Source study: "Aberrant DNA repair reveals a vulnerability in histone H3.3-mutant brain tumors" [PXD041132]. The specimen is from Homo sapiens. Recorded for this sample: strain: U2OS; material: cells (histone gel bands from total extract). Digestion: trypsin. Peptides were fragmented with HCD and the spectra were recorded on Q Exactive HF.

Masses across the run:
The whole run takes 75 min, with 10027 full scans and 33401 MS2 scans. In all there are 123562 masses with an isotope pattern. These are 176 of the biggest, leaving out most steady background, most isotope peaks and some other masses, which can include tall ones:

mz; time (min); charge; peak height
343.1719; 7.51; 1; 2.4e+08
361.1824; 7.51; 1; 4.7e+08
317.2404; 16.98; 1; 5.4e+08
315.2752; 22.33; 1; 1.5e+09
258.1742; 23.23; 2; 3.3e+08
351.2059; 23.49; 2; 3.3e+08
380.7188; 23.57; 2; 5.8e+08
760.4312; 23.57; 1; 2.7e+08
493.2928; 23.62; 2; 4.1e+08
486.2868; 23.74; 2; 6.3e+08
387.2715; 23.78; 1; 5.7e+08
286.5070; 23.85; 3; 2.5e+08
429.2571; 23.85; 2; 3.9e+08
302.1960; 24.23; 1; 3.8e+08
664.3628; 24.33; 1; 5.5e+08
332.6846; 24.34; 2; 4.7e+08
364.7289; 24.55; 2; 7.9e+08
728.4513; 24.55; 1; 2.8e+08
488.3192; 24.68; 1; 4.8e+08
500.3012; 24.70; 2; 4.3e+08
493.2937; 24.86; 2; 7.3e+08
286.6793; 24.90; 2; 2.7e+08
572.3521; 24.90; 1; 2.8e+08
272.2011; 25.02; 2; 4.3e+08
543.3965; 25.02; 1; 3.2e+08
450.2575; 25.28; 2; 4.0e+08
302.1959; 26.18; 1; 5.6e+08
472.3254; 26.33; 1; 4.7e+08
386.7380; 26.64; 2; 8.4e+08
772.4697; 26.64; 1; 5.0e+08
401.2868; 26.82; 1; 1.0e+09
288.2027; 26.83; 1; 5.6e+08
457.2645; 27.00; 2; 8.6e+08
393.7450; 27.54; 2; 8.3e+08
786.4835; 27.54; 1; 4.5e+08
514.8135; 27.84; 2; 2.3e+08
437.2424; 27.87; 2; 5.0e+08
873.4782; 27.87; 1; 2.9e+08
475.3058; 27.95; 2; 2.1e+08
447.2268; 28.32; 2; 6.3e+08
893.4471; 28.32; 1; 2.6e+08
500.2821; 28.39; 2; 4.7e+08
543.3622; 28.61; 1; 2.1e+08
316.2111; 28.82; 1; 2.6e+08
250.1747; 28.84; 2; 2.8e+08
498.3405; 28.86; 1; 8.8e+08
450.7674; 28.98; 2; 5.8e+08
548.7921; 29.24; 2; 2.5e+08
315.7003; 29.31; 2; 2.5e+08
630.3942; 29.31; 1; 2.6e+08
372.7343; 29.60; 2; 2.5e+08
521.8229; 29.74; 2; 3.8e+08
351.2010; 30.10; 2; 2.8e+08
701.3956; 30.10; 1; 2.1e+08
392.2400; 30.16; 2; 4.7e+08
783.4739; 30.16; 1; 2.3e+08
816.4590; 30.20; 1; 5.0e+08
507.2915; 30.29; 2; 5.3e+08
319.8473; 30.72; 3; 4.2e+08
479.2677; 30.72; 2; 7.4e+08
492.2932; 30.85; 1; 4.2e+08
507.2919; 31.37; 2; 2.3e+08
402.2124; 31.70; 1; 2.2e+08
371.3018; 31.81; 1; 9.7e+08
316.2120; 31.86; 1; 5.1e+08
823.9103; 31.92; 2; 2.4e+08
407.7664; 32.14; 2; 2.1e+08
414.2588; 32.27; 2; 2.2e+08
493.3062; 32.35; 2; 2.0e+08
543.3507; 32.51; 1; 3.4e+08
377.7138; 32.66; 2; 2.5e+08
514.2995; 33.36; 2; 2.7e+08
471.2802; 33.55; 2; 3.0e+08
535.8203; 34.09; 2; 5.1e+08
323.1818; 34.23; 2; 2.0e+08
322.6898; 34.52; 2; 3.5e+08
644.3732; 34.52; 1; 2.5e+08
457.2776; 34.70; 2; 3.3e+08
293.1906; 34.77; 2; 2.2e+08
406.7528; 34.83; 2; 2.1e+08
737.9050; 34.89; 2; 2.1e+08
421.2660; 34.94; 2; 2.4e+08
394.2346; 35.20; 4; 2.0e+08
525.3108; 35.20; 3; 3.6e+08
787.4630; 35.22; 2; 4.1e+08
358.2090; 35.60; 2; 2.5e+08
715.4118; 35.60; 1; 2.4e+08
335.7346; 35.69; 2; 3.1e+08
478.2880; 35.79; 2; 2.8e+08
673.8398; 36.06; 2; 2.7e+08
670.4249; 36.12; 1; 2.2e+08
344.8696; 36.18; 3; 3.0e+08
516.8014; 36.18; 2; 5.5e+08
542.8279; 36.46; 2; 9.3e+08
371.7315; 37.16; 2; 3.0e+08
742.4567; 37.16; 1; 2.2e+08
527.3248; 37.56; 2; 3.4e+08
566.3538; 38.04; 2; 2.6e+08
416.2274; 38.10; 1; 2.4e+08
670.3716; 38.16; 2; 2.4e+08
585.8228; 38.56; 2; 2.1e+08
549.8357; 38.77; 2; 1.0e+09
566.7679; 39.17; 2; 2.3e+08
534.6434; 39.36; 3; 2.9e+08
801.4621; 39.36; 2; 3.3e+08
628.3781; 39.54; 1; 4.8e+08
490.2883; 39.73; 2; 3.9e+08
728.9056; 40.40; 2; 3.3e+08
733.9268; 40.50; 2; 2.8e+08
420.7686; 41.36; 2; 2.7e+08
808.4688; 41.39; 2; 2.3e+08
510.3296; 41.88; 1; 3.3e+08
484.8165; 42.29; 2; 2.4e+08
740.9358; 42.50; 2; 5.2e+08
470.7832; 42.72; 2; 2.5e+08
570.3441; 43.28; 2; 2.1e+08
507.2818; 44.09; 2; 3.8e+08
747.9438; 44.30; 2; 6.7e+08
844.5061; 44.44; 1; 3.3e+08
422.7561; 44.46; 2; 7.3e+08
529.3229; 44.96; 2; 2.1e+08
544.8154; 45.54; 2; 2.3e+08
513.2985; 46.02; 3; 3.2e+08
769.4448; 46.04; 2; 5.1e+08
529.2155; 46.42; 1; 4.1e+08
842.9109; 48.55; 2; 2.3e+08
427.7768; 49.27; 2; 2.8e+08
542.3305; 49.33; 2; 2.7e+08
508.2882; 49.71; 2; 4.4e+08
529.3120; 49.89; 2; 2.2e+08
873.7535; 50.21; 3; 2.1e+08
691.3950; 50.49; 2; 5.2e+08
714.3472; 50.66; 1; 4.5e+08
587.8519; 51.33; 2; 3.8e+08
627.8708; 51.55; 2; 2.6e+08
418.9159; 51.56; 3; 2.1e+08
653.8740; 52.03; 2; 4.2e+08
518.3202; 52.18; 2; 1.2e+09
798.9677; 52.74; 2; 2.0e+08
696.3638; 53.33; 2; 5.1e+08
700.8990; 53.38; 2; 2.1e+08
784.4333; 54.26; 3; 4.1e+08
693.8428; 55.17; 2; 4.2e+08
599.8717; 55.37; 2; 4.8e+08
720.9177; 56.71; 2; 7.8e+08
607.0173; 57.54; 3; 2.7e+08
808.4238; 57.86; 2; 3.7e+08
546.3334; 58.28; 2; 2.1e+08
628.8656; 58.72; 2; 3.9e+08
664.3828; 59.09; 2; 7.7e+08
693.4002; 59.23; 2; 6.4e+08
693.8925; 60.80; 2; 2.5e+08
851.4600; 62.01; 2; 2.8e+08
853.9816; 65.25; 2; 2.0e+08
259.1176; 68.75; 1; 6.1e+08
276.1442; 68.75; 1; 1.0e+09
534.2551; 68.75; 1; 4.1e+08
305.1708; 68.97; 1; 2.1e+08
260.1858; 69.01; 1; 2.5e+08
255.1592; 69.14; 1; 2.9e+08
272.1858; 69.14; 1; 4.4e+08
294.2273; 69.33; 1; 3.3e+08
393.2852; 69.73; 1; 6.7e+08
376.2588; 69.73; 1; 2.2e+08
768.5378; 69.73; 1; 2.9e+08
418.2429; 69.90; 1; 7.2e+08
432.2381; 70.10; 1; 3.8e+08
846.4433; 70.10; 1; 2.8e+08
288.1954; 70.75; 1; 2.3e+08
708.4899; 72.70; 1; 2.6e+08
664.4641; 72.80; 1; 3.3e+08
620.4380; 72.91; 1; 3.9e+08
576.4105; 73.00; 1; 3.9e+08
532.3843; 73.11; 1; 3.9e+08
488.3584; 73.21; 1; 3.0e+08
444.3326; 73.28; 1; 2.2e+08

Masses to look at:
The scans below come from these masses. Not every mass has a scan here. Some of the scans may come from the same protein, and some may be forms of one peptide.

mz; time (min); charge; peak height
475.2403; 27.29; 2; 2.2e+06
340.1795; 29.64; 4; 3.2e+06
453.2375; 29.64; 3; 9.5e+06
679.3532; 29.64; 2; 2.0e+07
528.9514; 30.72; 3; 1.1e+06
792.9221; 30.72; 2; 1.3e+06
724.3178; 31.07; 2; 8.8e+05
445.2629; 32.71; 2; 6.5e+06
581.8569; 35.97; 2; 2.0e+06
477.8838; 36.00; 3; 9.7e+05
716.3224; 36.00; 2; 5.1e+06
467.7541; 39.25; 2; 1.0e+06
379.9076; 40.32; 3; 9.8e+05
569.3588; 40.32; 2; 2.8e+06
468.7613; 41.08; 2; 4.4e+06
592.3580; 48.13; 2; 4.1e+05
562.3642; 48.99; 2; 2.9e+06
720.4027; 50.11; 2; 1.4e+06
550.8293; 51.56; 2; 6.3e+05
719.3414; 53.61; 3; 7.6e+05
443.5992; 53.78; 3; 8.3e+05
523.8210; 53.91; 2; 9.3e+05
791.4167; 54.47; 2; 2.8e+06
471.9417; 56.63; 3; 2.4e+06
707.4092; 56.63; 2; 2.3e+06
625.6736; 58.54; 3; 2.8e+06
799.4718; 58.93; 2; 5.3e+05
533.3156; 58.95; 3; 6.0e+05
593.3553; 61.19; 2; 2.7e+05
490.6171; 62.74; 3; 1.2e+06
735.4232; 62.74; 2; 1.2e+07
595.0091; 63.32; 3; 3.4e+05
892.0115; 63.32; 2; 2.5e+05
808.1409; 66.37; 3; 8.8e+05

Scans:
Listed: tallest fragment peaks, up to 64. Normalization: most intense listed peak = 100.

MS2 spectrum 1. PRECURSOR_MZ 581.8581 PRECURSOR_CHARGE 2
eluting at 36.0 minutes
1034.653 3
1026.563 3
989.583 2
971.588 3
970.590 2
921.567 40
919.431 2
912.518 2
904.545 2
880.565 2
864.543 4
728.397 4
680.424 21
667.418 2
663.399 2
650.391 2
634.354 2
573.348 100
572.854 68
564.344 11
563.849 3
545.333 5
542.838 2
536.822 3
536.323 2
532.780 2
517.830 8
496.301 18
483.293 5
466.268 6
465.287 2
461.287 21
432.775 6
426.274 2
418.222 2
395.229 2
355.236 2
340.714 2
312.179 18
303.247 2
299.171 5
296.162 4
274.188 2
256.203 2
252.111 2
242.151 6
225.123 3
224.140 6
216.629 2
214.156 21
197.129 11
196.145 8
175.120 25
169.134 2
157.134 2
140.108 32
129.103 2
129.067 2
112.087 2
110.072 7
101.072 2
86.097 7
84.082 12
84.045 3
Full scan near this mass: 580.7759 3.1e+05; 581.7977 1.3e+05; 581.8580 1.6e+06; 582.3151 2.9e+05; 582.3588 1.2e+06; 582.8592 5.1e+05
Best candidate: QLGK[Propionyl]AHLK[Propionyl]R (confidence 0.60); or QLGK[Propionyl]ALHK[Propionyl]R (confidence 0.30)
The order of two neighbouring residues is in doubt.
Source protein: Rhophilin-1 (RHPN1, Q8TCX5), if the peptide is right
Peak assignments, assuming the first: 175.12 -> y1 | 680.42 -> y5 | 340.71 -> y5(2+) | 864.54 -> y6 | 432.78 -> y6(2+) | 921.57 -> y7 | 461.29 -> y7(2+) | 1034.65 -> y8 | 517.83 -> y8(2+) | 242.15 -> b2 | 299.17 -> b3 | 483.29 -> b4 | 663.40 -> y5-NH3 | 904.55 -> y7-NH3 | 224.14 -> b2-H2O | 225.12 -> b2-NH3 | 465.29 -> b4-H2O | 466.27 -> b4-NH3 | 536.32 -> b5-H2O | 970.59 -> b8-H2O | 101.07 -> a1 | 214.16 -> a2 | 572.85 -> precursor-H2O(2+) | 573.35 -> precursor-NH3(2+) | 355.24 -> internal-LGK[Propionyl] | 426.27 -> internal-LGK[Propionyl]A | 84.05 -> Imm-Q-NH3 | 86.10 -> Imm-L/I | 110.07 -> Imm-H | 112.09 -> Imm-R-NH3

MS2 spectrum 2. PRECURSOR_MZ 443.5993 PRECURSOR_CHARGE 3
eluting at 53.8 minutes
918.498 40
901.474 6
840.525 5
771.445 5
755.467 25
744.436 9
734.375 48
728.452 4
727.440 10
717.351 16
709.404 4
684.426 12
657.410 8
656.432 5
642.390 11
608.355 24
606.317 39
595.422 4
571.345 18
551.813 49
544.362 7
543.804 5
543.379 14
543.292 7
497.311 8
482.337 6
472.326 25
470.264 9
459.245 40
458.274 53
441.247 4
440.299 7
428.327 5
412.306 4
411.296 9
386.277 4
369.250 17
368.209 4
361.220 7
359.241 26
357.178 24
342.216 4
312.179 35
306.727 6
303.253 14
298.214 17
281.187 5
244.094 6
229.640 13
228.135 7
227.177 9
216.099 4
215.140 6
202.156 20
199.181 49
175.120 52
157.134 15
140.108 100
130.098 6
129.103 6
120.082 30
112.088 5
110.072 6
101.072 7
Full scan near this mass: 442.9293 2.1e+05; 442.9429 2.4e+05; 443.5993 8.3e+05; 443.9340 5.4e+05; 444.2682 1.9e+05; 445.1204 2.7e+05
Best candidate: LLK[Propionyl]K[Propionyl]QFFHR (confidence 0.90)
Source protein: Translocation protein SEC62 (SEC62, Q99442)
Peak assignments: 175.12 -> y1 | 312.18 -> y2 | 459.25 -> y3 | 606.32 -> y4 | 734.38 -> y5 | 918.50 -> y6 | 551.81 -> y7(2+) | 368.21 -> y7(3+) | 608.36 -> y8(2+) | 227.18 -> b2 | 411.30 -> b3 | 595.42 -> b4 | 298.21 -> b4(2+) | 717.35 -> y5-NH3 | 901.47 -> y6-NH3 | 199.18 -> a2 | 369.25 -> internal-K[Propionyl]K[Propionyl] | 482.34 -> internal-LK[Propionyl]K[Propionyl] | 497.31 -> internal-K[Propionyl]K[Propionyl]Q | 101.07 -> Imm-Q | 110.07 -> Imm-H | 112.09 -> Imm-R-NH3 | 120.08 -> Imm-F

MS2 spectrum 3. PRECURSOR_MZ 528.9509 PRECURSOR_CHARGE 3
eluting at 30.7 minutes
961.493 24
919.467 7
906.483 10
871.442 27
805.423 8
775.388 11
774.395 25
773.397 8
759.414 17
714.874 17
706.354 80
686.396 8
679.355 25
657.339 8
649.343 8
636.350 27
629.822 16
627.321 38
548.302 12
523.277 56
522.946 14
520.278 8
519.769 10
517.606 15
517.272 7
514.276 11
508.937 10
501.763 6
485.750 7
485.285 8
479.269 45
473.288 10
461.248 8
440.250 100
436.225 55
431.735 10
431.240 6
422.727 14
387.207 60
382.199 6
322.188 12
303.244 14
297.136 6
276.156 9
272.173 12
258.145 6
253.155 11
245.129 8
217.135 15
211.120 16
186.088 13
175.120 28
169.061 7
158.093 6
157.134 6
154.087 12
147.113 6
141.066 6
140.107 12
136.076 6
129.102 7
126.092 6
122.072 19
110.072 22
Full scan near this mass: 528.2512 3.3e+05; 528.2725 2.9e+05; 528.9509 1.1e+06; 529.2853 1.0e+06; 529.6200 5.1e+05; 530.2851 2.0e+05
Best candidate: ARVYTDVNTHRPR (confidence 0.99)
Source protein: Casein kinase II subunit alpha (CSNK2A1, P68400) (or a close relative)
Peak assignments: 175.12 -> y1 | 272.17 -> y2 | 440.25 -> y7(2+) | 629.82 -> y10(2+) | 679.36 -> y11(2+) | 706.35 -> b6 | 805.42 -> b7 | 919.47 -> b8 | 657.34 -> b11(2+) | 158.09 -> y1-NH3 | 548.30 -> y4-NH3 | 382.20 -> y6-NH3(2+) | 431.74 -> y7-NH3(2+) | 211.12 -> b2-NH3 | 522.95 -> precursor-H2O(3+) | 523.28 -> precursor-NH3(3+) | 110.07 -> Imm-H | 136.08 -> Imm-Y

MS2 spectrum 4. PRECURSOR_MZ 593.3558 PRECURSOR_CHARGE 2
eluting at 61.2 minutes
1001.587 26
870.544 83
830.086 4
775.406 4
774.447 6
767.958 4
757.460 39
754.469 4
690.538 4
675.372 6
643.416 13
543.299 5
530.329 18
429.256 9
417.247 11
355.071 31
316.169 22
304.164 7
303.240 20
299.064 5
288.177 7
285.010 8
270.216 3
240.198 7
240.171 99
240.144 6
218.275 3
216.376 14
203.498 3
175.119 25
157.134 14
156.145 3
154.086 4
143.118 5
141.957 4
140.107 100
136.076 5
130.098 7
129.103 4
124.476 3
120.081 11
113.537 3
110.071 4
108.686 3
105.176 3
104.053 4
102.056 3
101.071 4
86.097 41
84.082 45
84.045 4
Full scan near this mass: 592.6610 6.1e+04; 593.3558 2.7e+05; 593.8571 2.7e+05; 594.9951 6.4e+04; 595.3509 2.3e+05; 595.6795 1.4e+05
Best candidate: K[Propionyl]MLNLLLER (confidence 0.90)
Source protein: M-phase inducer phosphatase 3 (CDC25C, P30307)
Peak assignments: 175.12 -> y1 | 304.16 -> y2 | 417.25 -> y3 | 530.33 -> y4 | 643.42 -> y5 | 757.46 -> y6 | 870.54 -> y7 | 1001.59 -> y8 | 316.17 -> b2 | 429.26 -> b3 | 543.30 -> b4 | 157.13 -> a1 | 288.18 -> a2 | 84.05 -> Imm-E-H2O | 86.10 -> Imm-L/I | 102.06 -> Imm-E | 104.05 -> Imm-M

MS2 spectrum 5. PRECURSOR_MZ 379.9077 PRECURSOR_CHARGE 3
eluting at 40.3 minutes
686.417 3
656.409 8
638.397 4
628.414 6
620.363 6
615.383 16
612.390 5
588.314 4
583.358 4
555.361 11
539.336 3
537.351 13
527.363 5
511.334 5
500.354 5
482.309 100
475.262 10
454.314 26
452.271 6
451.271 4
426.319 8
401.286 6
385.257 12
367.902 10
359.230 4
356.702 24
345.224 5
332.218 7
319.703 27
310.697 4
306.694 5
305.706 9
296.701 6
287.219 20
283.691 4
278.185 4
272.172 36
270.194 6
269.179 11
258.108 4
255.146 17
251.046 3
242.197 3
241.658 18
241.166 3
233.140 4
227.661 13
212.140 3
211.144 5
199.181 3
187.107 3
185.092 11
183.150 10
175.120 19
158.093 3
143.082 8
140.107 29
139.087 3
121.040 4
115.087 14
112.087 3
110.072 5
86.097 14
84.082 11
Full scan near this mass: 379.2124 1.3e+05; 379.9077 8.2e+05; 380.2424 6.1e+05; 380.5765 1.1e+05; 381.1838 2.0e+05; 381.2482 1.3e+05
Best candidate: RLK[Propionyl]TTPLPR (confidence 0.90)
Source protein: Haloacid dehalogenase-like hydrolase domain-containing 5 (HDHD5, Q9BXW7)
Peak assignments: 175.12 -> y1 | 272.17 -> y2 | 385.26 -> y3 | 482.31 -> y4 | 241.66 -> y4(2+) | 583.36 -> y5 | 270.19 -> b2 | 454.31 -> b3 | 227.66 -> b3(2+) | 555.36 -> b4 | 278.19 -> b4(2+) | 656.41 -> b5 | 158.09 -> y1-NH3 | 255.15 -> y2-NH3 | 537.35 -> b4-H2O | 269.18 -> b4-H2O(2+) | 638.40 -> b5-H2O | 319.70 -> b5-H2O(2+) | 242.20 -> a2 | 426.32 -> a3 | 628.41 -> a5 | 183.15 -> internal-PL-CO | 211.14 -> internal-PL | 86.10 -> Imm-L/I | 112.09 -> Imm-R-NH3

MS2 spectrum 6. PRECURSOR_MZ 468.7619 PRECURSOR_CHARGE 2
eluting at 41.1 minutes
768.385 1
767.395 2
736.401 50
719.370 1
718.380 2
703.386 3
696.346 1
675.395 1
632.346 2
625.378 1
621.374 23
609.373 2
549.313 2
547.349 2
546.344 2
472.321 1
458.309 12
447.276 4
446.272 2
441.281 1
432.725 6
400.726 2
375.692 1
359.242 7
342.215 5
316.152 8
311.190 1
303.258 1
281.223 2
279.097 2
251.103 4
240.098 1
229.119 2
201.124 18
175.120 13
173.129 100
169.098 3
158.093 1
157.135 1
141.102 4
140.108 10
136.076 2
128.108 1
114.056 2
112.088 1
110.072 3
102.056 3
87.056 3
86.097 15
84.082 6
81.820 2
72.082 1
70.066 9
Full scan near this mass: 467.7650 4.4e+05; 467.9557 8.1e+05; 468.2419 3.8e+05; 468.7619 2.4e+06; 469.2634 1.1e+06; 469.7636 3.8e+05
Best candidate: SLDYVK[Propionyl]R (confidence 0.90)
Source protein: LanC-like protein 2 (LANCL2, Q9NS86)
Peak assignments: 175.12 -> y1 | 359.24 -> y2 | 458.31 -> y3 | 621.37 -> y4 | 311.19 -> y4(2+) | 736.40 -> y5 | 201.12 -> b2 | 316.15 -> b3 | 158.09 -> y1-NH3 | 342.22 -> y2-NH3 | 441.28 -> y3-NH3 | 719.37 -> y5-NH3 | 173.13 -> a2 | 229.12 -> internal-LD | 251.10 -> internal-DY-CO | 279.10 -> internal-DY | 72.08 -> Imm-V | 86.10 -> Imm-L/I | 112.09 -> Imm-R-NH3 | 136.08 -> Imm-Y

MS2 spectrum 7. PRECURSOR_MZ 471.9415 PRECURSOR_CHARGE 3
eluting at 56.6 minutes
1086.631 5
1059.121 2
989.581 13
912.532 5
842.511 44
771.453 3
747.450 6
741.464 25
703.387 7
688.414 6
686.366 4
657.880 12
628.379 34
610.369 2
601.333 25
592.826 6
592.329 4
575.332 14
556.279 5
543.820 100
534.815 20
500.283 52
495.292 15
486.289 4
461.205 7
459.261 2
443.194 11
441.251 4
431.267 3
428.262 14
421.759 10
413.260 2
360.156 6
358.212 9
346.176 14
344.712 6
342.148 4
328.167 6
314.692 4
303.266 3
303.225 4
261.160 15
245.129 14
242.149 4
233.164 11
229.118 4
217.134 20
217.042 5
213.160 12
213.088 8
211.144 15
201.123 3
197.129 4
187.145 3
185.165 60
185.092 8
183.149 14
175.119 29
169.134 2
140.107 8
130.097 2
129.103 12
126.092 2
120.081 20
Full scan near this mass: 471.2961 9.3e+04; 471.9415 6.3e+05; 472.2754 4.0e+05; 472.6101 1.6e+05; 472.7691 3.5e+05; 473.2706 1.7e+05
Best candidate: VLDPFTIKPLDR (confidence 0.99)
Source protein: Transketolase (TKT, P29401)
Peak assignments: 175.12 -> y1 | 500.28 -> y4 | 628.38 -> y5 | 314.69 -> y5(2+) | 741.46 -> y6 | 842.51 -> y7 | 421.76 -> y7(2+) | 989.58 -> y8 | 495.29 -> y8(2+) | 1086.63 -> y9 | 543.82 -> y9(2+) | 601.33 -> y10(2+) | 657.88 -> y11(2+) | 213.16 -> b2 | 610.37 -> y5-H2O | 486.29 -> y8-H2O(2+) | 534.82 -> y9-H2O(2+) | 592.33 -> y10-H2O(2+) | 592.83 -> y10-NH3(2+) | 185.17 -> a2 | 183.15 -> internal-PL-CO | 185.09 -> internal-DP-CO | 201.12 -> internal-LD-CO | 211.14 -> internal-PL | 213.09 -> internal-DP | 217.13 -> internal-PF-CO | 229.12 -> internal-LD | 245.13 -> internal-PF | 328.17 -> internal-PFT-H2O | 346.18 -> internal-PFT | 360.16 -> internal-DPF | 459.26 -> internal-PFTI | 461.21 -> internal-DPFT | 120.08 -> Imm-F

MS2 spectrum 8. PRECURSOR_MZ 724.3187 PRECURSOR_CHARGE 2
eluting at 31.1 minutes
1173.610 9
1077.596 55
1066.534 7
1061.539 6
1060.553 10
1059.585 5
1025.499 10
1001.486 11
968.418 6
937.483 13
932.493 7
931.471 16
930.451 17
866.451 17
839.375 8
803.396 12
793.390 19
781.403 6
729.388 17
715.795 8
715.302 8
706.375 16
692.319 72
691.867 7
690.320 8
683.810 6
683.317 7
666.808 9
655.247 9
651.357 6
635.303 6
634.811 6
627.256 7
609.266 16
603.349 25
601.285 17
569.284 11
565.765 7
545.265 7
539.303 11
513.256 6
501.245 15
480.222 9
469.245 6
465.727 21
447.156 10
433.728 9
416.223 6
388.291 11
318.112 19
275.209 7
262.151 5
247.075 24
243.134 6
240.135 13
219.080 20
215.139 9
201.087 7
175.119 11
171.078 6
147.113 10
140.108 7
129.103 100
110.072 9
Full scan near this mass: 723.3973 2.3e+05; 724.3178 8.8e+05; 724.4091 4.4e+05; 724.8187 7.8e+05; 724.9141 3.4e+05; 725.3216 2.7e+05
Best candidate: DMAEAHK[Propionyl]EAM[Oxidation]SR (confidence 0.90)
Source protein: 26S proteasome non-ATPase regulatory subunit 9 (PSMD9, O00233)
Peak assignments: 175.12 -> y1 | 262.15 -> y2 | 480.22 -> y4 | 609.27 -> y5 | 793.39 -> y6 | 930.45 -> y7 | 465.73 -> y7(2+) | 1001.49 -> y8 | 501.25 -> y8(2+) | 565.77 -> y9(2+) | 601.29 -> y10(2+) | 666.81 -> y11(2+) | 247.08 -> b2 | 318.11 -> b3 | 447.16 -> b4 | 655.25 -> b6 | 839.38 -> b7 | 968.42 -> b8 | 416.22 -> y4-CH4SO | 545.27 -> y5-CH4SO | 729.39 -> y6-CH4SO | 866.45 -> y7-CH4SO | 433.73 -> y7-CH4SO(2+) | 937.48 -> y8-CH4SO | 469.25 -> y8-CH4SO(2+) | 1066.53 -> y9-CH4SO | 569.28 -> y10-CH4SO(2+) | 219.08 -> a2 | 627.26 -> a6 | 692.32 -> precursor-CH4SO(2+) | 110.07 -> Imm-H

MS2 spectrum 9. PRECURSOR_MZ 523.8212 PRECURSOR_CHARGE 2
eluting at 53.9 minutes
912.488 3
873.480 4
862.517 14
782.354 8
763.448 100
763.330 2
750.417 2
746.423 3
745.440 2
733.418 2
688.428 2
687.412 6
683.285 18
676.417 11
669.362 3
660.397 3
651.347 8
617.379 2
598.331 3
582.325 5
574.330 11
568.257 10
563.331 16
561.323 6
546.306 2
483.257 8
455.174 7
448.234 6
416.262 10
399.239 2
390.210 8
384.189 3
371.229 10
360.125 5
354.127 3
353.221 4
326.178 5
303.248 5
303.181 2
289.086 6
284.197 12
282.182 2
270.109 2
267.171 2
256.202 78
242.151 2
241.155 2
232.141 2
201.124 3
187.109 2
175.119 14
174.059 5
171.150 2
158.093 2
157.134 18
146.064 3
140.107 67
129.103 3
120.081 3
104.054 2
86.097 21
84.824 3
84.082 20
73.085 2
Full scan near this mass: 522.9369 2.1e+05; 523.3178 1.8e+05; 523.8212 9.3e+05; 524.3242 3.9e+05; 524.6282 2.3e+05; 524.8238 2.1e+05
Best candidate: K[Propionyl]VSLFGK[Propionyl]R (confidence 0.70); or [Propionyl]-KVSLFGK[Propionyl]R (confidence 0.15)
The peaks do not settle the modification site.
Source protein: Kinetochore protein NDC80 homolog (NDC80, O14777)
Peak assignments, assuming the first: 175.12 -> y1 | 416.26 -> y3 | 563.33 -> y4 | 676.42 -> y5 | 763.45 -> y6 | 862.52 -> y7 | 284.20 -> b2 | 371.23 -> b3 | 158.09 -> y1-NH3 | 399.24 -> y3-NH3 | 546.31 -> y4-NH3 | 745.44 -> y6-H2O | 746.42 -> y6-NH3 | 267.17 -> b2-NH3 | 353.22 -> b3-H2O | 157.13 -> a1 | 256.20 -> a2 | 187.11 -> internal-VS | 201.12 -> internal-SL | 242.15 -> internal-GK[Propionyl] | 86.10 -> Imm-L/I | 120.08 -> Imm-F

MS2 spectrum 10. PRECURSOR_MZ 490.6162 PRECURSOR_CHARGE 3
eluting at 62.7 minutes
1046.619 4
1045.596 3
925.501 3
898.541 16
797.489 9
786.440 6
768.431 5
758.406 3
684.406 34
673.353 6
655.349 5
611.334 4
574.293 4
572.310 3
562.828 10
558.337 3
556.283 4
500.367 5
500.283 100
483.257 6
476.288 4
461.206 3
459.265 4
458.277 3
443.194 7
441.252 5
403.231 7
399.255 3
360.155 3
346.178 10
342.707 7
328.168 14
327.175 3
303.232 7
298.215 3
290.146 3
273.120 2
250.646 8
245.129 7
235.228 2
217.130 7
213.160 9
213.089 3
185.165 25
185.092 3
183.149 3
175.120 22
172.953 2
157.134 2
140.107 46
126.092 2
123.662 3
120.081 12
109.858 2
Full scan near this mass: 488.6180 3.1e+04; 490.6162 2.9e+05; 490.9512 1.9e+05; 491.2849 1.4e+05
Relative to scan 7, this peptide measures about 56.02 Da heavier. The peaks in common include that scan's b2, y1 and y4. Moved by the same mass, divided by the ion's charge: scan 7's y5 to 684.41, y5(2+) to 342.71, y6 to 797.49, y7 to 898.54.
Best candidate: VLDPFTIK[Propionyl]PLDR (confidence 0.90)
Source protein: Transketolase (TKT, P29401)
Peak assignments: 175.12 -> y1 | 290.15 -> y2 | 403.23 -> y3 | 500.28 -> y4 | 250.65 -> y4(2+) | 684.41 -> y5 | 342.71 -> y5(2+) | 797.49 -> y6 | 898.54 -> y7 | 213.16 -> b2 | 572.31 -> b5 | 673.35 -> b6 | 786.44 -> b7 | 273.12 -> y2-NH3 | 483.26 -> y4-NH3 | 562.83 -> y9-H2O(2+) | 655.35 -> b6-H2O | 768.43 -> b7-H2O | 185.17 -> a2 | 185.09 -> internal-DP-CO | 213.09 -> internal-DP | 245.13 -> internal-PF | 298.22 -> internal-IK[Propionyl] | 328.17 -> internal-PFT-H2O | 346.18 -> internal-PFT | 360.16 -> internal-DPF | 461.21 -> internal-DPFT | 120.08 -> Imm-F

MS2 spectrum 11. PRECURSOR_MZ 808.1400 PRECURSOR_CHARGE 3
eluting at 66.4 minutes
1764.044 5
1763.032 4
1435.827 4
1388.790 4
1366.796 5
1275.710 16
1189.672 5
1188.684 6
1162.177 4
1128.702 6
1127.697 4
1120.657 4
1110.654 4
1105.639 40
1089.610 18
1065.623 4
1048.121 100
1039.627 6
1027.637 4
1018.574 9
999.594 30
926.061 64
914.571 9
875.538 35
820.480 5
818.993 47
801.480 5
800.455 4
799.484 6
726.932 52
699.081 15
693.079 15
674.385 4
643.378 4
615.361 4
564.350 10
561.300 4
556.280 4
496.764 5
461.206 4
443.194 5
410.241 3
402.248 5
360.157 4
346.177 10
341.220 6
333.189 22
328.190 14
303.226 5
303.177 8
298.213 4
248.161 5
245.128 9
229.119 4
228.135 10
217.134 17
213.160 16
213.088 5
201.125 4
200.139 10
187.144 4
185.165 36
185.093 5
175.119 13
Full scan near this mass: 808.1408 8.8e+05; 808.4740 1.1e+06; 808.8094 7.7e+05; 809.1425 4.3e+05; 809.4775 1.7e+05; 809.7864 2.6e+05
Compared with scan 10, this peptide measures about 952.57 Da heavier. Recurring here: scan 10's b2 and y1. Shifted by that mass, divided by the ion's charge: scan 10's y4(2+) to 726.93 (y12(2+) here), y5(2+) to 818.99 (y13(2+) here).
Best candidate: VLDPFTIK[Propionyl]PLDRK[Propionyl]LILDSAR (confidence 0.90)
Source protein: Transketolase (TKT, P29401)
Peak assignments: 175.12 -> y1 | 333.19 -> y3 | 561.30 -> y5 | 674.39 -> y6 | 1127.70 -> y9 | 564.35 -> y9(2+) | 726.93 -> y12(2+) | 818.99 -> y13(2+) | 875.54 -> y14(2+) | 926.06 -> y15(2+) | 999.59 -> y16(2+) | 1048.12 -> y17(2+) | 699.08 -> y17(3+) | 1105.64 -> y18(2+) | 1162.18 -> y19(2+) | 213.16 -> b2 | 328.19 -> b3 | 1435.83 -> y12-NH3 | 185.17 -> a2 | 185.09 -> internal-DP-CO | 201.13 -> internal-LD-CO | 213.09 -> internal-DP | 217.13 -> internal-PF-CO | 229.12 -> internal-LD | 245.13 -> internal-PF | 298.21 -> internal-IK[Propionyl] | 346.18 -> internal-PFT | 360.16 -> internal-DPF | 461.21 -> internal-DPFT

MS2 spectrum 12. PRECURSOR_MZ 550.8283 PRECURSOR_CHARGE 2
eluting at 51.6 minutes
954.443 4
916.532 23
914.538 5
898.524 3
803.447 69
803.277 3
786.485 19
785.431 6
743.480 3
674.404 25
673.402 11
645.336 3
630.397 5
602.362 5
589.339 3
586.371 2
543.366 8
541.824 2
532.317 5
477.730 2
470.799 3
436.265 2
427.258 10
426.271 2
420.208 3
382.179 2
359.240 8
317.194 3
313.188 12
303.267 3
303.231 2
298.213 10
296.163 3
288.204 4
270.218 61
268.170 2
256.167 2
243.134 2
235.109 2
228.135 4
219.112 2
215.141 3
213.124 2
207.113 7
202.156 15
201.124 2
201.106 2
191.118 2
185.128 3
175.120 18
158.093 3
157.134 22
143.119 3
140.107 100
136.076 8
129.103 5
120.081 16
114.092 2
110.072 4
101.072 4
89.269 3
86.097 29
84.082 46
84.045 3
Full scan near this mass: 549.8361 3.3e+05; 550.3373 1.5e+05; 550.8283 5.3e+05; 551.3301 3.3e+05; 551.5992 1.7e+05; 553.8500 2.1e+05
Best candidate: K[Propionyl]LEMK[Propionyl]ALR (confidence 0.90)
Source protein: FAST kinase domain-containing protein 2, mitochondrial (FASTKD2, Q9NYY8)
Peak assignments: 175.12 -> y1 | 288.20 -> y2 | 359.24 -> y3 | 543.37 -> y4 | 674.40 -> y5 | 803.45 -> y6 | 916.53 -> y7 | 298.21 -> b2 | 427.26 -> b3 | 158.09 -> y1-NH3 | 785.43 -> y6-H2O | 898.52 -> y7-H2O | 157.13 -> a1 | 270.22 -> a2 | 541.82 -> precursor-H2O(2+) | 185.13 -> internal-AL | 215.14 -> internal-LE-CO | 243.13 -> internal-LE | 256.17 -> internal-K[Propionyl]A | 84.05 -> Imm-E-H2O | 86.10 -> Imm-L/I

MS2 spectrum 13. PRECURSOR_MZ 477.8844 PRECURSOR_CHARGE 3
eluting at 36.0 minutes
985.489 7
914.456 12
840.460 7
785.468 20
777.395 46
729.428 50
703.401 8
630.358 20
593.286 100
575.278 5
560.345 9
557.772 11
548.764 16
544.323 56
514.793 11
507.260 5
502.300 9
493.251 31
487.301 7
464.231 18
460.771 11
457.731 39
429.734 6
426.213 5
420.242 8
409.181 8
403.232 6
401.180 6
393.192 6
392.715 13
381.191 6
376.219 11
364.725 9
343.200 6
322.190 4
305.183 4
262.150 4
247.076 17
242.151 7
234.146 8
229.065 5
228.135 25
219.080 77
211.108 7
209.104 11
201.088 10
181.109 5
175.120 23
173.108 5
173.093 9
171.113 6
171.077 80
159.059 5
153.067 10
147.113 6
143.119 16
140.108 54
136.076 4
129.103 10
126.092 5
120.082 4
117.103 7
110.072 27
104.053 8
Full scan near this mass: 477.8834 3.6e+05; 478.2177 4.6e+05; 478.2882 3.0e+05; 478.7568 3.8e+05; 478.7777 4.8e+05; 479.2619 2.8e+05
Relative to scan 8, the neutral mass is about 15.99 Da lighter. The peaks in common include that scan's b2, y1 and y2. Moved by the same mass, divided by the ion's charge: that scan's y4 to 464.23, y6 to 777.40, y7 to 914.46, y7(2+) to 457.73, y8 to 985.49.
Best candidate: DMAEAHK[Propionyl]EAMSR (confidence 0.90)
Source protein: 26S proteasome non-ATPase regulatory subunit 9 (PSMD9, O00233)
Peak assignments: 175.12 -> y1 | 262.15 -> y2 | 393.19 -> y3 | 464.23 -> y4 | 777.40 -> y6 | 914.46 -> y7 | 457.73 -> y7(2+) | 985.49 -> y8 | 493.25 -> y8(2+) | 557.77 -> y9(2+) | 593.29 -> y10(2+) | 247.08 -> b2 | 548.76 -> y9-H2O(2+) | 229.07 -> b2-H2O | 219.08 -> a2 | 173.09 -> internal-AE-CO | 181.11 -> internal-AH-CO | 201.09 -> internal-AE | 209.10 -> internal-AH | 322.19 -> internal-HK[Propionyl] | 104.05 -> Imm-M | 110.07 -> Imm-H

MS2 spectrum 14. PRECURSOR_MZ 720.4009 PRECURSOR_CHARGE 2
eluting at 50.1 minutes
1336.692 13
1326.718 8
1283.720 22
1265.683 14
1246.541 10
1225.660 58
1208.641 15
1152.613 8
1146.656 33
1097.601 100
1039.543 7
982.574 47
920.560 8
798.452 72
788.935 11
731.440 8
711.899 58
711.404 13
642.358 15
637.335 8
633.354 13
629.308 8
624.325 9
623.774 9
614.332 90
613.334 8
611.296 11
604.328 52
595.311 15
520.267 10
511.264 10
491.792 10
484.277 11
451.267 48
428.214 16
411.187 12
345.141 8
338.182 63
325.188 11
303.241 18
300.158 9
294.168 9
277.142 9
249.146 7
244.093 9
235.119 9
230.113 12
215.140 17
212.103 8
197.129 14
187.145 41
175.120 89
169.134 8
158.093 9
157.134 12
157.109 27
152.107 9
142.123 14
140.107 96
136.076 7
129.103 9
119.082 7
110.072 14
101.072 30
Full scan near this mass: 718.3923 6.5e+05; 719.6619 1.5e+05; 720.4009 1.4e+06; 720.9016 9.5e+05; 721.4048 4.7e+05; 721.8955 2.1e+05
Best candidate: LTQDK[Propionyl]K[Propionyl]YLYR (confidence 0.90)
Source protein: LanC-like protein 2 (LANCL2, Q9NS86)
Peak assignments: 175.12 -> y1 | 338.18 -> y2 | 451.27 -> y3 | 614.33 -> y4 | 798.45 -> y5 | 982.57 -> y6 | 491.79 -> y6(2+) | 1097.60 -> y7 | 1225.66 -> y8 | 613.33 -> y8(2+) | 1326.72 -> y9 | 215.14 -> b2 | 1265.68 -> b9 | 157.11 -> y1-H2O | 158.09 -> y1-NH3 | 1208.64 -> y8-NH3 | 604.33 -> y8-H2O(2+) | 197.13 -> b2-H2O | 325.19 -> b3-H2O | 187.15 -> a2 | 212.10 -> internal-TQ-H2O | 230.11 -> internal-TQ | 244.09 -> internal-QD | 300.16 -> internal-DK[Propionyl] | 345.14 -> internal-TQD | 428.21 -> internal-QDK[Propionyl] | 484.28 -> internal-DK[Propionyl]K[Propionyl] | 101.07 -> Imm-Q | 136.08 -> Imm-Y

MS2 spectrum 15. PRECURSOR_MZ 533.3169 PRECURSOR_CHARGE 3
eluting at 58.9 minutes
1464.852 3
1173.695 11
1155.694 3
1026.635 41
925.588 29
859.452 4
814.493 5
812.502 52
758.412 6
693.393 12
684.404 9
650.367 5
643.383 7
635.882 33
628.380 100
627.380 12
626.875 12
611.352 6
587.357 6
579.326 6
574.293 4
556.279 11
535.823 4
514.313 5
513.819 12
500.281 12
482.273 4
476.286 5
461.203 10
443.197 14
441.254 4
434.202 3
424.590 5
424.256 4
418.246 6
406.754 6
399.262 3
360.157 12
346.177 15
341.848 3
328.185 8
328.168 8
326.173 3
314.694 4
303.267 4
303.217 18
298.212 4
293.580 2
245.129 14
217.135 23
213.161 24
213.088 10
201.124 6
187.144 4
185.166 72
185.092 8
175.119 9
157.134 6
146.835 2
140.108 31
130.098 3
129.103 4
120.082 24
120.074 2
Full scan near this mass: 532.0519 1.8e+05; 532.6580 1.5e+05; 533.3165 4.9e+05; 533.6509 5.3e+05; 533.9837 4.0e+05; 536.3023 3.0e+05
Against scan 10, the neutral mass is about 128.10 Da heavier. The peaks in common include that scan's b2. Shifted by that mass, divided by the ion's charge: that scan's y1 to 303.22 (y2 here), y2 to 418.25 (y3 here), y4 to 628.38 (y5 here), y4(2+) to 314.69 (y5(2+) here), y5 to 812.50 (y6 here).
Best candidate: VLDPFTIK[Propionyl]PLDRK (confidence 0.90)
Source protein: Transketolase (TKT, P29401)
Peak assignments: 303.22 -> y2 | 418.25 -> y3 | 628.38 -> y5 | 314.69 -> y5(2+) | 812.50 -> y6 | 406.75 -> y6(2+) | 925.59 -> y7 | 1026.64 -> y8 | 513.82 -> y8(2+) | 1173.70 -> y9 | 587.36 -> y9(2+) | 635.88 -> y10(2+) | 424.26 -> y10(3+) | 693.39 -> y11(2+) | 213.16 -> b2 | 328.19 -> b3 | 129.10 -> y1-H2O | 611.35 -> y5-NH3 | 1155.69 -> y9-H2O | 626.88 -> y10-H2O(2+) | 185.17 -> a2 | 185.09 -> internal-DP-CO | 213.09 -> internal-DP | 217.14 -> internal-PF-CO | 245.13 -> internal-PF | 298.21 -> internal-IK[Propionyl] | 326.17 -> internal-LDP | 328.17 -> internal-PFT-H2O | 346.18 -> internal-PFT | 360.16 -> internal-DPF | 399.26 -> internal-TIK[Propionyl] | 461.20 -> internal-DPFT | 482.27 -> internal-PLDR | 643.38 -> internal-PFTIK[Propionyl] | 120.08 -> Imm-F | 424.59 -> y10(3+)+i | 627.38 -> y10-H2O(2+)+i

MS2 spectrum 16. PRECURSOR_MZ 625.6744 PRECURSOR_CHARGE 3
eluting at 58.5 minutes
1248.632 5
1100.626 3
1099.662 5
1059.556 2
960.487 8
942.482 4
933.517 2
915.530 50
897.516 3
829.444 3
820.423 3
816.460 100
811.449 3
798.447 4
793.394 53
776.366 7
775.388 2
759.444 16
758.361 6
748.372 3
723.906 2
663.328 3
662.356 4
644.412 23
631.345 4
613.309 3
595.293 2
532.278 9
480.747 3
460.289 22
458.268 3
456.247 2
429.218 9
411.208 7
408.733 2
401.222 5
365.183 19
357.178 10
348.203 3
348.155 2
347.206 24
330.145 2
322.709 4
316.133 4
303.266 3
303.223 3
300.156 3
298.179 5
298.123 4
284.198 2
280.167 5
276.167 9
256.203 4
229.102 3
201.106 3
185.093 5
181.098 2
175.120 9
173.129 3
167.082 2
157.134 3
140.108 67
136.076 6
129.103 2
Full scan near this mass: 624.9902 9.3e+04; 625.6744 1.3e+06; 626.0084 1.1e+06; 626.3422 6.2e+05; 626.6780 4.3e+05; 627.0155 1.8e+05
Best candidate: MPSLPSYK[Propionyl]VGDK[Propionyl]IATR (confidence 0.90)
Source protein: Transketolase (TKT, P29401)
Peak assignments: 175.12 -> y1 | 276.17 -> y2 | 347.21 -> y3 | 460.29 -> y4 | 644.41 -> y5 | 322.71 -> y5(2+) | 759.44 -> y6 | 816.46 -> y7 | 408.73 -> y7(2+) | 915.53 -> y8 | 458.27 -> y8(2+) | 1099.66 -> y9 | 723.91 -> y12(2+) | 229.10 -> b2 | 316.13 -> b3 | 429.22 -> b4 | 613.31 -> b6 | 776.37 -> b7 | 960.49 -> b8 | 480.75 -> b8(2+) | 1059.56 -> b9 | 798.45 -> y7-H2O | 897.52 -> y8-H2O | 298.12 -> b3-H2O | 411.21 -> b4-H2O | 595.29 -> b6-H2O | 758.36 -> b7-H2O | 942.48 -> b8-H2O | 201.11 -> a2 | 401.22 -> a4 | 748.37 -> a7 | 167.08 -> internal-PS-H2O | 185.09 -> internal-PS | 256.20 -> internal-K[Propionyl]V-CO | 280.17 -> internal-PSL-H2O | 284.20 -> internal-K[Propionyl]V | 298.18 -> internal-PSL | 300.16 -> internal-DK[Propionyl] | 330.15 -> internal-PSY-H2O | 348.16 -> internal-PSY | 357.18 -> internal-GDK[Propionyl] | 456.25 -> internal-K[Propionyl]VGD | 532.28 -> internal-PSYK[Propionyl] | 631.35 -> internal-PSYK[Propionyl]V | 136.08 -> Imm-Y

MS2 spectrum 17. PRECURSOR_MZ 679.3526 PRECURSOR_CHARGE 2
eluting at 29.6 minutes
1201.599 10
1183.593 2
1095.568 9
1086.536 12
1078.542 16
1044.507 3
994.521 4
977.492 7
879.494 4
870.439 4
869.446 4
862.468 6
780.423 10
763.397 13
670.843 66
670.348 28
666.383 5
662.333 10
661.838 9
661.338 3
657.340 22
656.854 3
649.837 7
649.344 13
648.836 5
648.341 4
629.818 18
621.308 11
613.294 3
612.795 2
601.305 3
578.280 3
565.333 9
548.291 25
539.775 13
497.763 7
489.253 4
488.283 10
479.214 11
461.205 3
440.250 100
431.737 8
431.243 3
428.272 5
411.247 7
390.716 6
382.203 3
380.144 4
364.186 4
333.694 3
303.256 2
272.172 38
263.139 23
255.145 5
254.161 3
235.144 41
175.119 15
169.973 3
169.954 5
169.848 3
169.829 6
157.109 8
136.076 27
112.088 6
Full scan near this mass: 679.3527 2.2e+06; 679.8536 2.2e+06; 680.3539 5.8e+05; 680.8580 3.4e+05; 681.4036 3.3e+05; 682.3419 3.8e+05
Relative to scan 3, this peptide measures about 227.14 Da lighter. The peaks in common include that scan's y1, y2, y7(2+) and y10(2+). Shifted by that mass: that scan's b6 to 479.21 (b4 here), b7 to 578.28 (b5 here).
Best candidate: VYTDVNTHRPR (confidence 0.99)
Source protein: Casein kinase II subunit alpha (CSNK2A1, P68400) (or a close relative)
Peak assignments: 175.12 -> y1 | 272.17 -> y2 | 428.27 -> y3 | 565.33 -> y4 | 666.38 -> y5 | 333.69 -> y5(2+) | 780.42 -> y6 | 390.72 -> y6(2+) | 879.49 -> y7 | 440.25 -> y7(2+) | 994.52 -> y8 | 497.76 -> y8(2+) | 1095.57 -> y9 | 548.29 -> y9(2+) | 629.82 -> y10(2+) | 263.14 -> b2 | 364.19 -> b3 | 479.21 -> b4 | 578.28 -> b5 | 1086.54 -> b9 | 1183.59 -> b10 | 157.11 -> y1-H2O | 254.16 -> y2-H2O | 255.15 -> y2-NH3 | 411.25 -> y3-NH3 | 763.40 -> y6-NH3 | 382.20 -> y6-NH3(2+) | 862.47 -> y7-NH3 | 431.24 -> y7-H2O(2+) | 431.74 -> y7-NH3(2+) | 977.49 -> y8-NH3 | 489.25 -> y8-NH3(2+) | 1078.54 -> y9-NH3 | 539.78 -> y9-NH3(2+) | 621.31 -> y10-NH3(2+) | 461.21 -> b4-H2O | 235.14 -> a2 | 670.35 -> precursor-H2O(2+) | 670.84 -> precursor-NH3(2+) | 380.14 -> internal-YTD | 112.09 -> Imm-R-NH3 | 136.08 -> Imm-Y

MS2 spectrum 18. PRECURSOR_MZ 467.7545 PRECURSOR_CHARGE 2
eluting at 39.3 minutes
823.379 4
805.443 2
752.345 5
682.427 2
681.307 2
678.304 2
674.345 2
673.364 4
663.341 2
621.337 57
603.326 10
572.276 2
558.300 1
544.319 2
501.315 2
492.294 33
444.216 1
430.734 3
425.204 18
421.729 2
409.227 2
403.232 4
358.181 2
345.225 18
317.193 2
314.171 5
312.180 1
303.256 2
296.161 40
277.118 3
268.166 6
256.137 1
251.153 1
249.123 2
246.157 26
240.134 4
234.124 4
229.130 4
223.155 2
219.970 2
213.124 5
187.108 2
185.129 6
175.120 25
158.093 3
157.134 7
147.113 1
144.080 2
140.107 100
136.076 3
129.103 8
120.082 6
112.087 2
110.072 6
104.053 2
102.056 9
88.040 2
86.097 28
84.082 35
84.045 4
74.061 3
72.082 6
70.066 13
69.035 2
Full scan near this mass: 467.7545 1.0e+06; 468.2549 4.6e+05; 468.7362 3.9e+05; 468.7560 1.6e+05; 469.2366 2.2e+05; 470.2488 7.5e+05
Best candidate: EK[Propionyl]EFVAR (confidence 0.90)
Source protein: Syntaxin-7 (STX7, O15400)
Peak assignments: 175.12 -> y1 | 246.16 -> y2 | 345.23 -> y3 | 492.29 -> y4 | 621.34 -> y5 | 403.23 -> y6(2+) | 314.17 -> b2 | 158.09 -> y1-NH3 | 229.13 -> y2-NH3 | 603.33 -> y5-H2O | 296.16 -> b2-H2O | 425.20 -> b3-H2O | 572.28 -> b4-H2O | 102.06 -> a1 | 249.12 -> internal-EF-CO | 277.12 -> internal-EF | 72.08 -> Imm-V | 84.05 -> Imm-E-H2O | 112.09 -> Imm-R-NH3 | 120.08 -> Imm-F

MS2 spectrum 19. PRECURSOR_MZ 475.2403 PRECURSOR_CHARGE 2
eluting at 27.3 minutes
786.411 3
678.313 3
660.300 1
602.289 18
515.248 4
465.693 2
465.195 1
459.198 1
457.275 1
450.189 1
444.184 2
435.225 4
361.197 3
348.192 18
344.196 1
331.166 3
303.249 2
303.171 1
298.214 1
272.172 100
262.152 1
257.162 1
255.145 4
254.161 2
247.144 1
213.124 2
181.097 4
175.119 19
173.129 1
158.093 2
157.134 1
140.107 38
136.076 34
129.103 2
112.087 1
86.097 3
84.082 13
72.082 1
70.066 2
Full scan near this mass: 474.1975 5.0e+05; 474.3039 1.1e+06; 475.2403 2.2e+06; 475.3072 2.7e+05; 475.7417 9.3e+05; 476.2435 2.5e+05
Best candidate: YK[Propionyl]SQDPR (confidence 0.90)
Source protein: Transketolase (TKT, P29401)
Peak assignments: 175.12 -> y1 | 272.17 -> y2 | 602.29 -> y5 | 786.41 -> y6 | 348.19 -> b2 | 435.23 -> b3 | 678.31 -> b5 | 158.09 -> y1-NH3 | 254.16 -> y2-H2O | 255.15 -> y2-NH3 | 331.17 -> b2-NH3 | 660.30 -> b5-H2O | 515.25 -> internal-K[Propionyl]SQD | 70.07 -> Imm-P | 112.09 -> Imm-R-NH3 | 136.08 -> Imm-Y

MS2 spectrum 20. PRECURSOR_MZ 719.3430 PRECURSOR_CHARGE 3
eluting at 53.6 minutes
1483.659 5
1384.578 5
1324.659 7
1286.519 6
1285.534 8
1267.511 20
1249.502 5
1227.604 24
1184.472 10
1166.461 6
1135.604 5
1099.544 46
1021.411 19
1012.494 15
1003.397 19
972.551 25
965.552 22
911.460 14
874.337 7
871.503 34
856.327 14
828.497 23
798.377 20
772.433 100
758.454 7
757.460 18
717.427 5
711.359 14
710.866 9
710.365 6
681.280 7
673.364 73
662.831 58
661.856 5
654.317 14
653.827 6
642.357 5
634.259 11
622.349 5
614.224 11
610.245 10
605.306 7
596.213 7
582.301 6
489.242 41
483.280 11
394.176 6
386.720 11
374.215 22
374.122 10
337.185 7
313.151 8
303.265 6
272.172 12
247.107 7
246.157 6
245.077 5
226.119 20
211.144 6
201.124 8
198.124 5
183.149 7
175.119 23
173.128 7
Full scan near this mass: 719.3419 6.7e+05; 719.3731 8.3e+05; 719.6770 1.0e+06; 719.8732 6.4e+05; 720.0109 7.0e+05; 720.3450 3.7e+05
Best candidate: EAM[Oxidation]EHPYFYTVVK[Propionyl]DQAR (confidence 0.90)
Source protein: Casein kinase II subunit alpha (CSNK2A1, P68400) (or a close relative)
Peak assignments: 175.12 -> y1 | 246.16 -> y2 | 374.22 -> y3 | 489.24 -> y4 | 673.36 -> y5 | 337.19 -> y5(2+) | 772.43 -> y6 | 386.72 -> y6(2+) | 871.50 -> y7 | 972.55 -> y8 | 1135.60 -> y9 | 614.22 -> b5 | 874.34 -> b7 | 1021.41 -> b8 | 1184.47 -> b9 | 1483.66 -> b12 | 596.21 -> b5-H2O | 856.33 -> b7-H2O | 1003.40 -> b8-H2O | 1166.46 -> b9-H2O | 1267.51 -> b10-H2O | 634.26 -> b10-H2O(2+) | 173.13 -> internal-TV-CO | 201.12 -> internal-TV

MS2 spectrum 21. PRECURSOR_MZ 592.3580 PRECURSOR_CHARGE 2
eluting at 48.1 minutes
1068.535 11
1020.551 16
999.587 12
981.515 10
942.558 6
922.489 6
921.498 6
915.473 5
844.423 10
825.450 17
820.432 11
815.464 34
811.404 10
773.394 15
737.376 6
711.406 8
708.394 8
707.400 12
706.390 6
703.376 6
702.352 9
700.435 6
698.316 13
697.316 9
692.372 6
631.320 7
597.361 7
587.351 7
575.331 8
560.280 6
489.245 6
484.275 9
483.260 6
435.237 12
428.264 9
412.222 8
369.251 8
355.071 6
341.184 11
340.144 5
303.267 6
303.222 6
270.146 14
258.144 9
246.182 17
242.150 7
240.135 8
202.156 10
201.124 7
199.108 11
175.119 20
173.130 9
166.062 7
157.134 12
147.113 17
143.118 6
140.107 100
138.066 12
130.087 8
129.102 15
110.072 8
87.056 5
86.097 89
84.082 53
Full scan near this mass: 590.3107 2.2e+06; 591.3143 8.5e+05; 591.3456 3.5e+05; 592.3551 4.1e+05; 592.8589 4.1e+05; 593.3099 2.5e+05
Best candidate: K[Propionyl]K[Propionyl]DINNIVK (confidence 0.65); or [Propionyl]-KK[Propionyl]DINNIVK (confidence 0.25)
The peaks do not settle the modification site.
Source protein: COP9 signalosome complex subunit 7b (COPS7B, Q9H9Q2)
Peak assignments, assuming the first: 147.11 -> y1 | 246.18 -> y2 | 587.35 -> y5 | 700.44 -> y6 | 815.46 -> y7 | 999.59 -> y8 | 369.25 -> b2 | 484.28 -> b3 | 597.36 -> b4 | 711.41 -> b5 | 825.45 -> b6 | 129.10 -> y1-H2O | 130.09 -> y1-NH3 | 921.50 -> b7-NH3 | 157.13 -> a1 | 84.08 -> Imm-K-NH3 | 86.10 -> Imm-L/I | 87.06 -> Imm-N

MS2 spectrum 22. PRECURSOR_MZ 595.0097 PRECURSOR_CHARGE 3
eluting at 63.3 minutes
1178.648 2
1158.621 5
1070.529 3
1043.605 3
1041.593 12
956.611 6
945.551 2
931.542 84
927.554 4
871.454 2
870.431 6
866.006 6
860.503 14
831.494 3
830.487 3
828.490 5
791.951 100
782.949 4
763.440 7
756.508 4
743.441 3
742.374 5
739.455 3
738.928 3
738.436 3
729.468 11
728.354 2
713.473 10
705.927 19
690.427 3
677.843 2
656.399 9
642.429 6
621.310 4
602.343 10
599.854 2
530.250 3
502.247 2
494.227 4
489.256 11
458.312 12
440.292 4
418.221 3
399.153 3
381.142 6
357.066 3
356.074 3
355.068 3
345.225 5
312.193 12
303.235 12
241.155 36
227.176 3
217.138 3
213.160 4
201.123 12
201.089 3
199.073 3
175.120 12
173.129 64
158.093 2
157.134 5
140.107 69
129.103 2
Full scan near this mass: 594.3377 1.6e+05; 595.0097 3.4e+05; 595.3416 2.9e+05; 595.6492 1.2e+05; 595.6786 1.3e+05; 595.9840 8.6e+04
Best candidate: SLGDVLRDVDAK[Propionyl]ALVR (confidence 0.90)
Source protein: Translation initiation factor eIF2B subunit epsilon (EIF2B5, Q13144)
Peak assignments: 175.12 -> y1 | 458.31 -> y4 | 642.43 -> y5 | 713.47 -> y6 | 828.49 -> y7 | 927.55 -> y8 | 599.85 -> y10(2+) | 656.40 -> y11(2+) | 705.93 -> y12(2+) | 763.44 -> y13(2+) | 791.95 -> y14(2+) | 201.12 -> b2 | 1070.53 -> b10 | 158.09 -> y1-NH3 | 782.95 -> y14-H2O(2+) | 173.13 -> a2 | 213.16 -> internal-VL

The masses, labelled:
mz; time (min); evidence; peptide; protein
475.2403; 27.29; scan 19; YK[Propionyl]SQDPR; TKT
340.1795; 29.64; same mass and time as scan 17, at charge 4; VYTDVNTHRPR; CSNK2A1 (or a close relative)
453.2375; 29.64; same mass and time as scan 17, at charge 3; VYTDVNTHRPR; CSNK2A1 (or a close relative)
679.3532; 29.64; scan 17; VYTDVNTHRPR; CSNK2A1 (or a close relative)
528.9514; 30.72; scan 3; ARVYTDVNTHRPR; CSNK2A1 (or a close relative)
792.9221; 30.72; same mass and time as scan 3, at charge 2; ARVYTDVNTHRPR; CSNK2A1 (or a close relative)
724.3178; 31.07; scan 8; DMAEAHK[Propionyl]EAM[Oxidation]SR; PSMD9
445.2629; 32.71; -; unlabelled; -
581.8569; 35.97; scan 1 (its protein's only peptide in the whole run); QLGK[Propionyl]AHLK[Propionyl]R (uncertain); RHPN1, if the peptide is right (rests on one peptide)
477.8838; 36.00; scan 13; DMAEAHK[Propionyl]EAMSR; PSMD9
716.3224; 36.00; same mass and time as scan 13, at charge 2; DMAEAHK[Propionyl]EAMSR; PSMD9
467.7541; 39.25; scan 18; EK[Propionyl]EFVAR; STX7
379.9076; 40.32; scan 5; RLK[Propionyl]TTPLPR; HDHD5
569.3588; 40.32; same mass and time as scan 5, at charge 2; RLK[Propionyl]TTPLPR; HDHD5
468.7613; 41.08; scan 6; SLDYVK[Propionyl]R; LANCL2
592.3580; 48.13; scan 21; K[Propionyl]K[Propionyl]DINNIVK (site uncertain); COPS7B
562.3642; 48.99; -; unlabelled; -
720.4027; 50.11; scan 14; LTQDK[Propionyl]K[Propionyl]YLYR; LANCL2
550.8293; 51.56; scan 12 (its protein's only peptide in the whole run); K[Propionyl]LEMK[Propionyl]ALR; FASTKD2 (rests on one peptide)
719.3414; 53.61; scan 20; EAM[Oxidation]EHPYFYTVVK[Propionyl]DQAR; CSNK2A1 (or a close relative)
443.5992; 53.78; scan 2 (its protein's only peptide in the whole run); LLK[Propionyl]K[Propionyl]QFFHR; SEC62 (rests on one peptide)
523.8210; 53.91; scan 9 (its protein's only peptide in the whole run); K[Propionyl]VSLFGK[Propionyl]R (site uncertain); NDC80 (rests on one peptide)
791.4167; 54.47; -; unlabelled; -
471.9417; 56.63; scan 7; VLDPFTIKPLDR; TKT
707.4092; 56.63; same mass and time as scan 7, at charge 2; VLDPFTIKPLDR; TKT
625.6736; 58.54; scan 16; MPSLPSYK[Propionyl]VGDK[Propionyl]IATR; TKT
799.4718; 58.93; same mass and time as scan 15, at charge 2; VLDPFTIK[Propionyl]PLDRK; TKT
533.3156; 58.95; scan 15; VLDPFTIK[Propionyl]PLDRK; TKT
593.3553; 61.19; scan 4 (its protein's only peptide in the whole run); K[Propionyl]MLNLLLER; CDC25C (rests on one peptide)
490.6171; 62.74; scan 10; VLDPFTIK[Propionyl]PLDR; TKT
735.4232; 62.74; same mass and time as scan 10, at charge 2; VLDPFTIK[Propionyl]PLDR; TKT
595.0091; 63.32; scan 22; SLGDVLRDVDAK[Propionyl]ALVR; EIF2B5
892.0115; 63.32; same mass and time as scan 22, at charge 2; SLGDVLRDVDAK[Propionyl]ALVR; EIF2B5
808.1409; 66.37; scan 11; VLDPFTIK[Propionyl]PLDRK[Propionyl]LILDSAR; TKT

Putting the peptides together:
- Scans 3, 17 and 20: 3 peptides of Casein kinase II subunit alpha (CSNK2A1, P68400). These scans cover residues 9-21 and 317-333 of its 391 residues. Each could also come from a close relative.
- Scans 6 and 14: 2 peptides of LanC-like protein 2 (LANCL2, Q9NS86). These scans cover residues 129-135 and 383-392 of its 450 residues.
- Scans 7, 10, 11, 15, 16 and 19: 5 peptides of Transketolase (TKT, P29401). These scans cover residues 58-64, 303-318 and 531-550 of its 623 residues.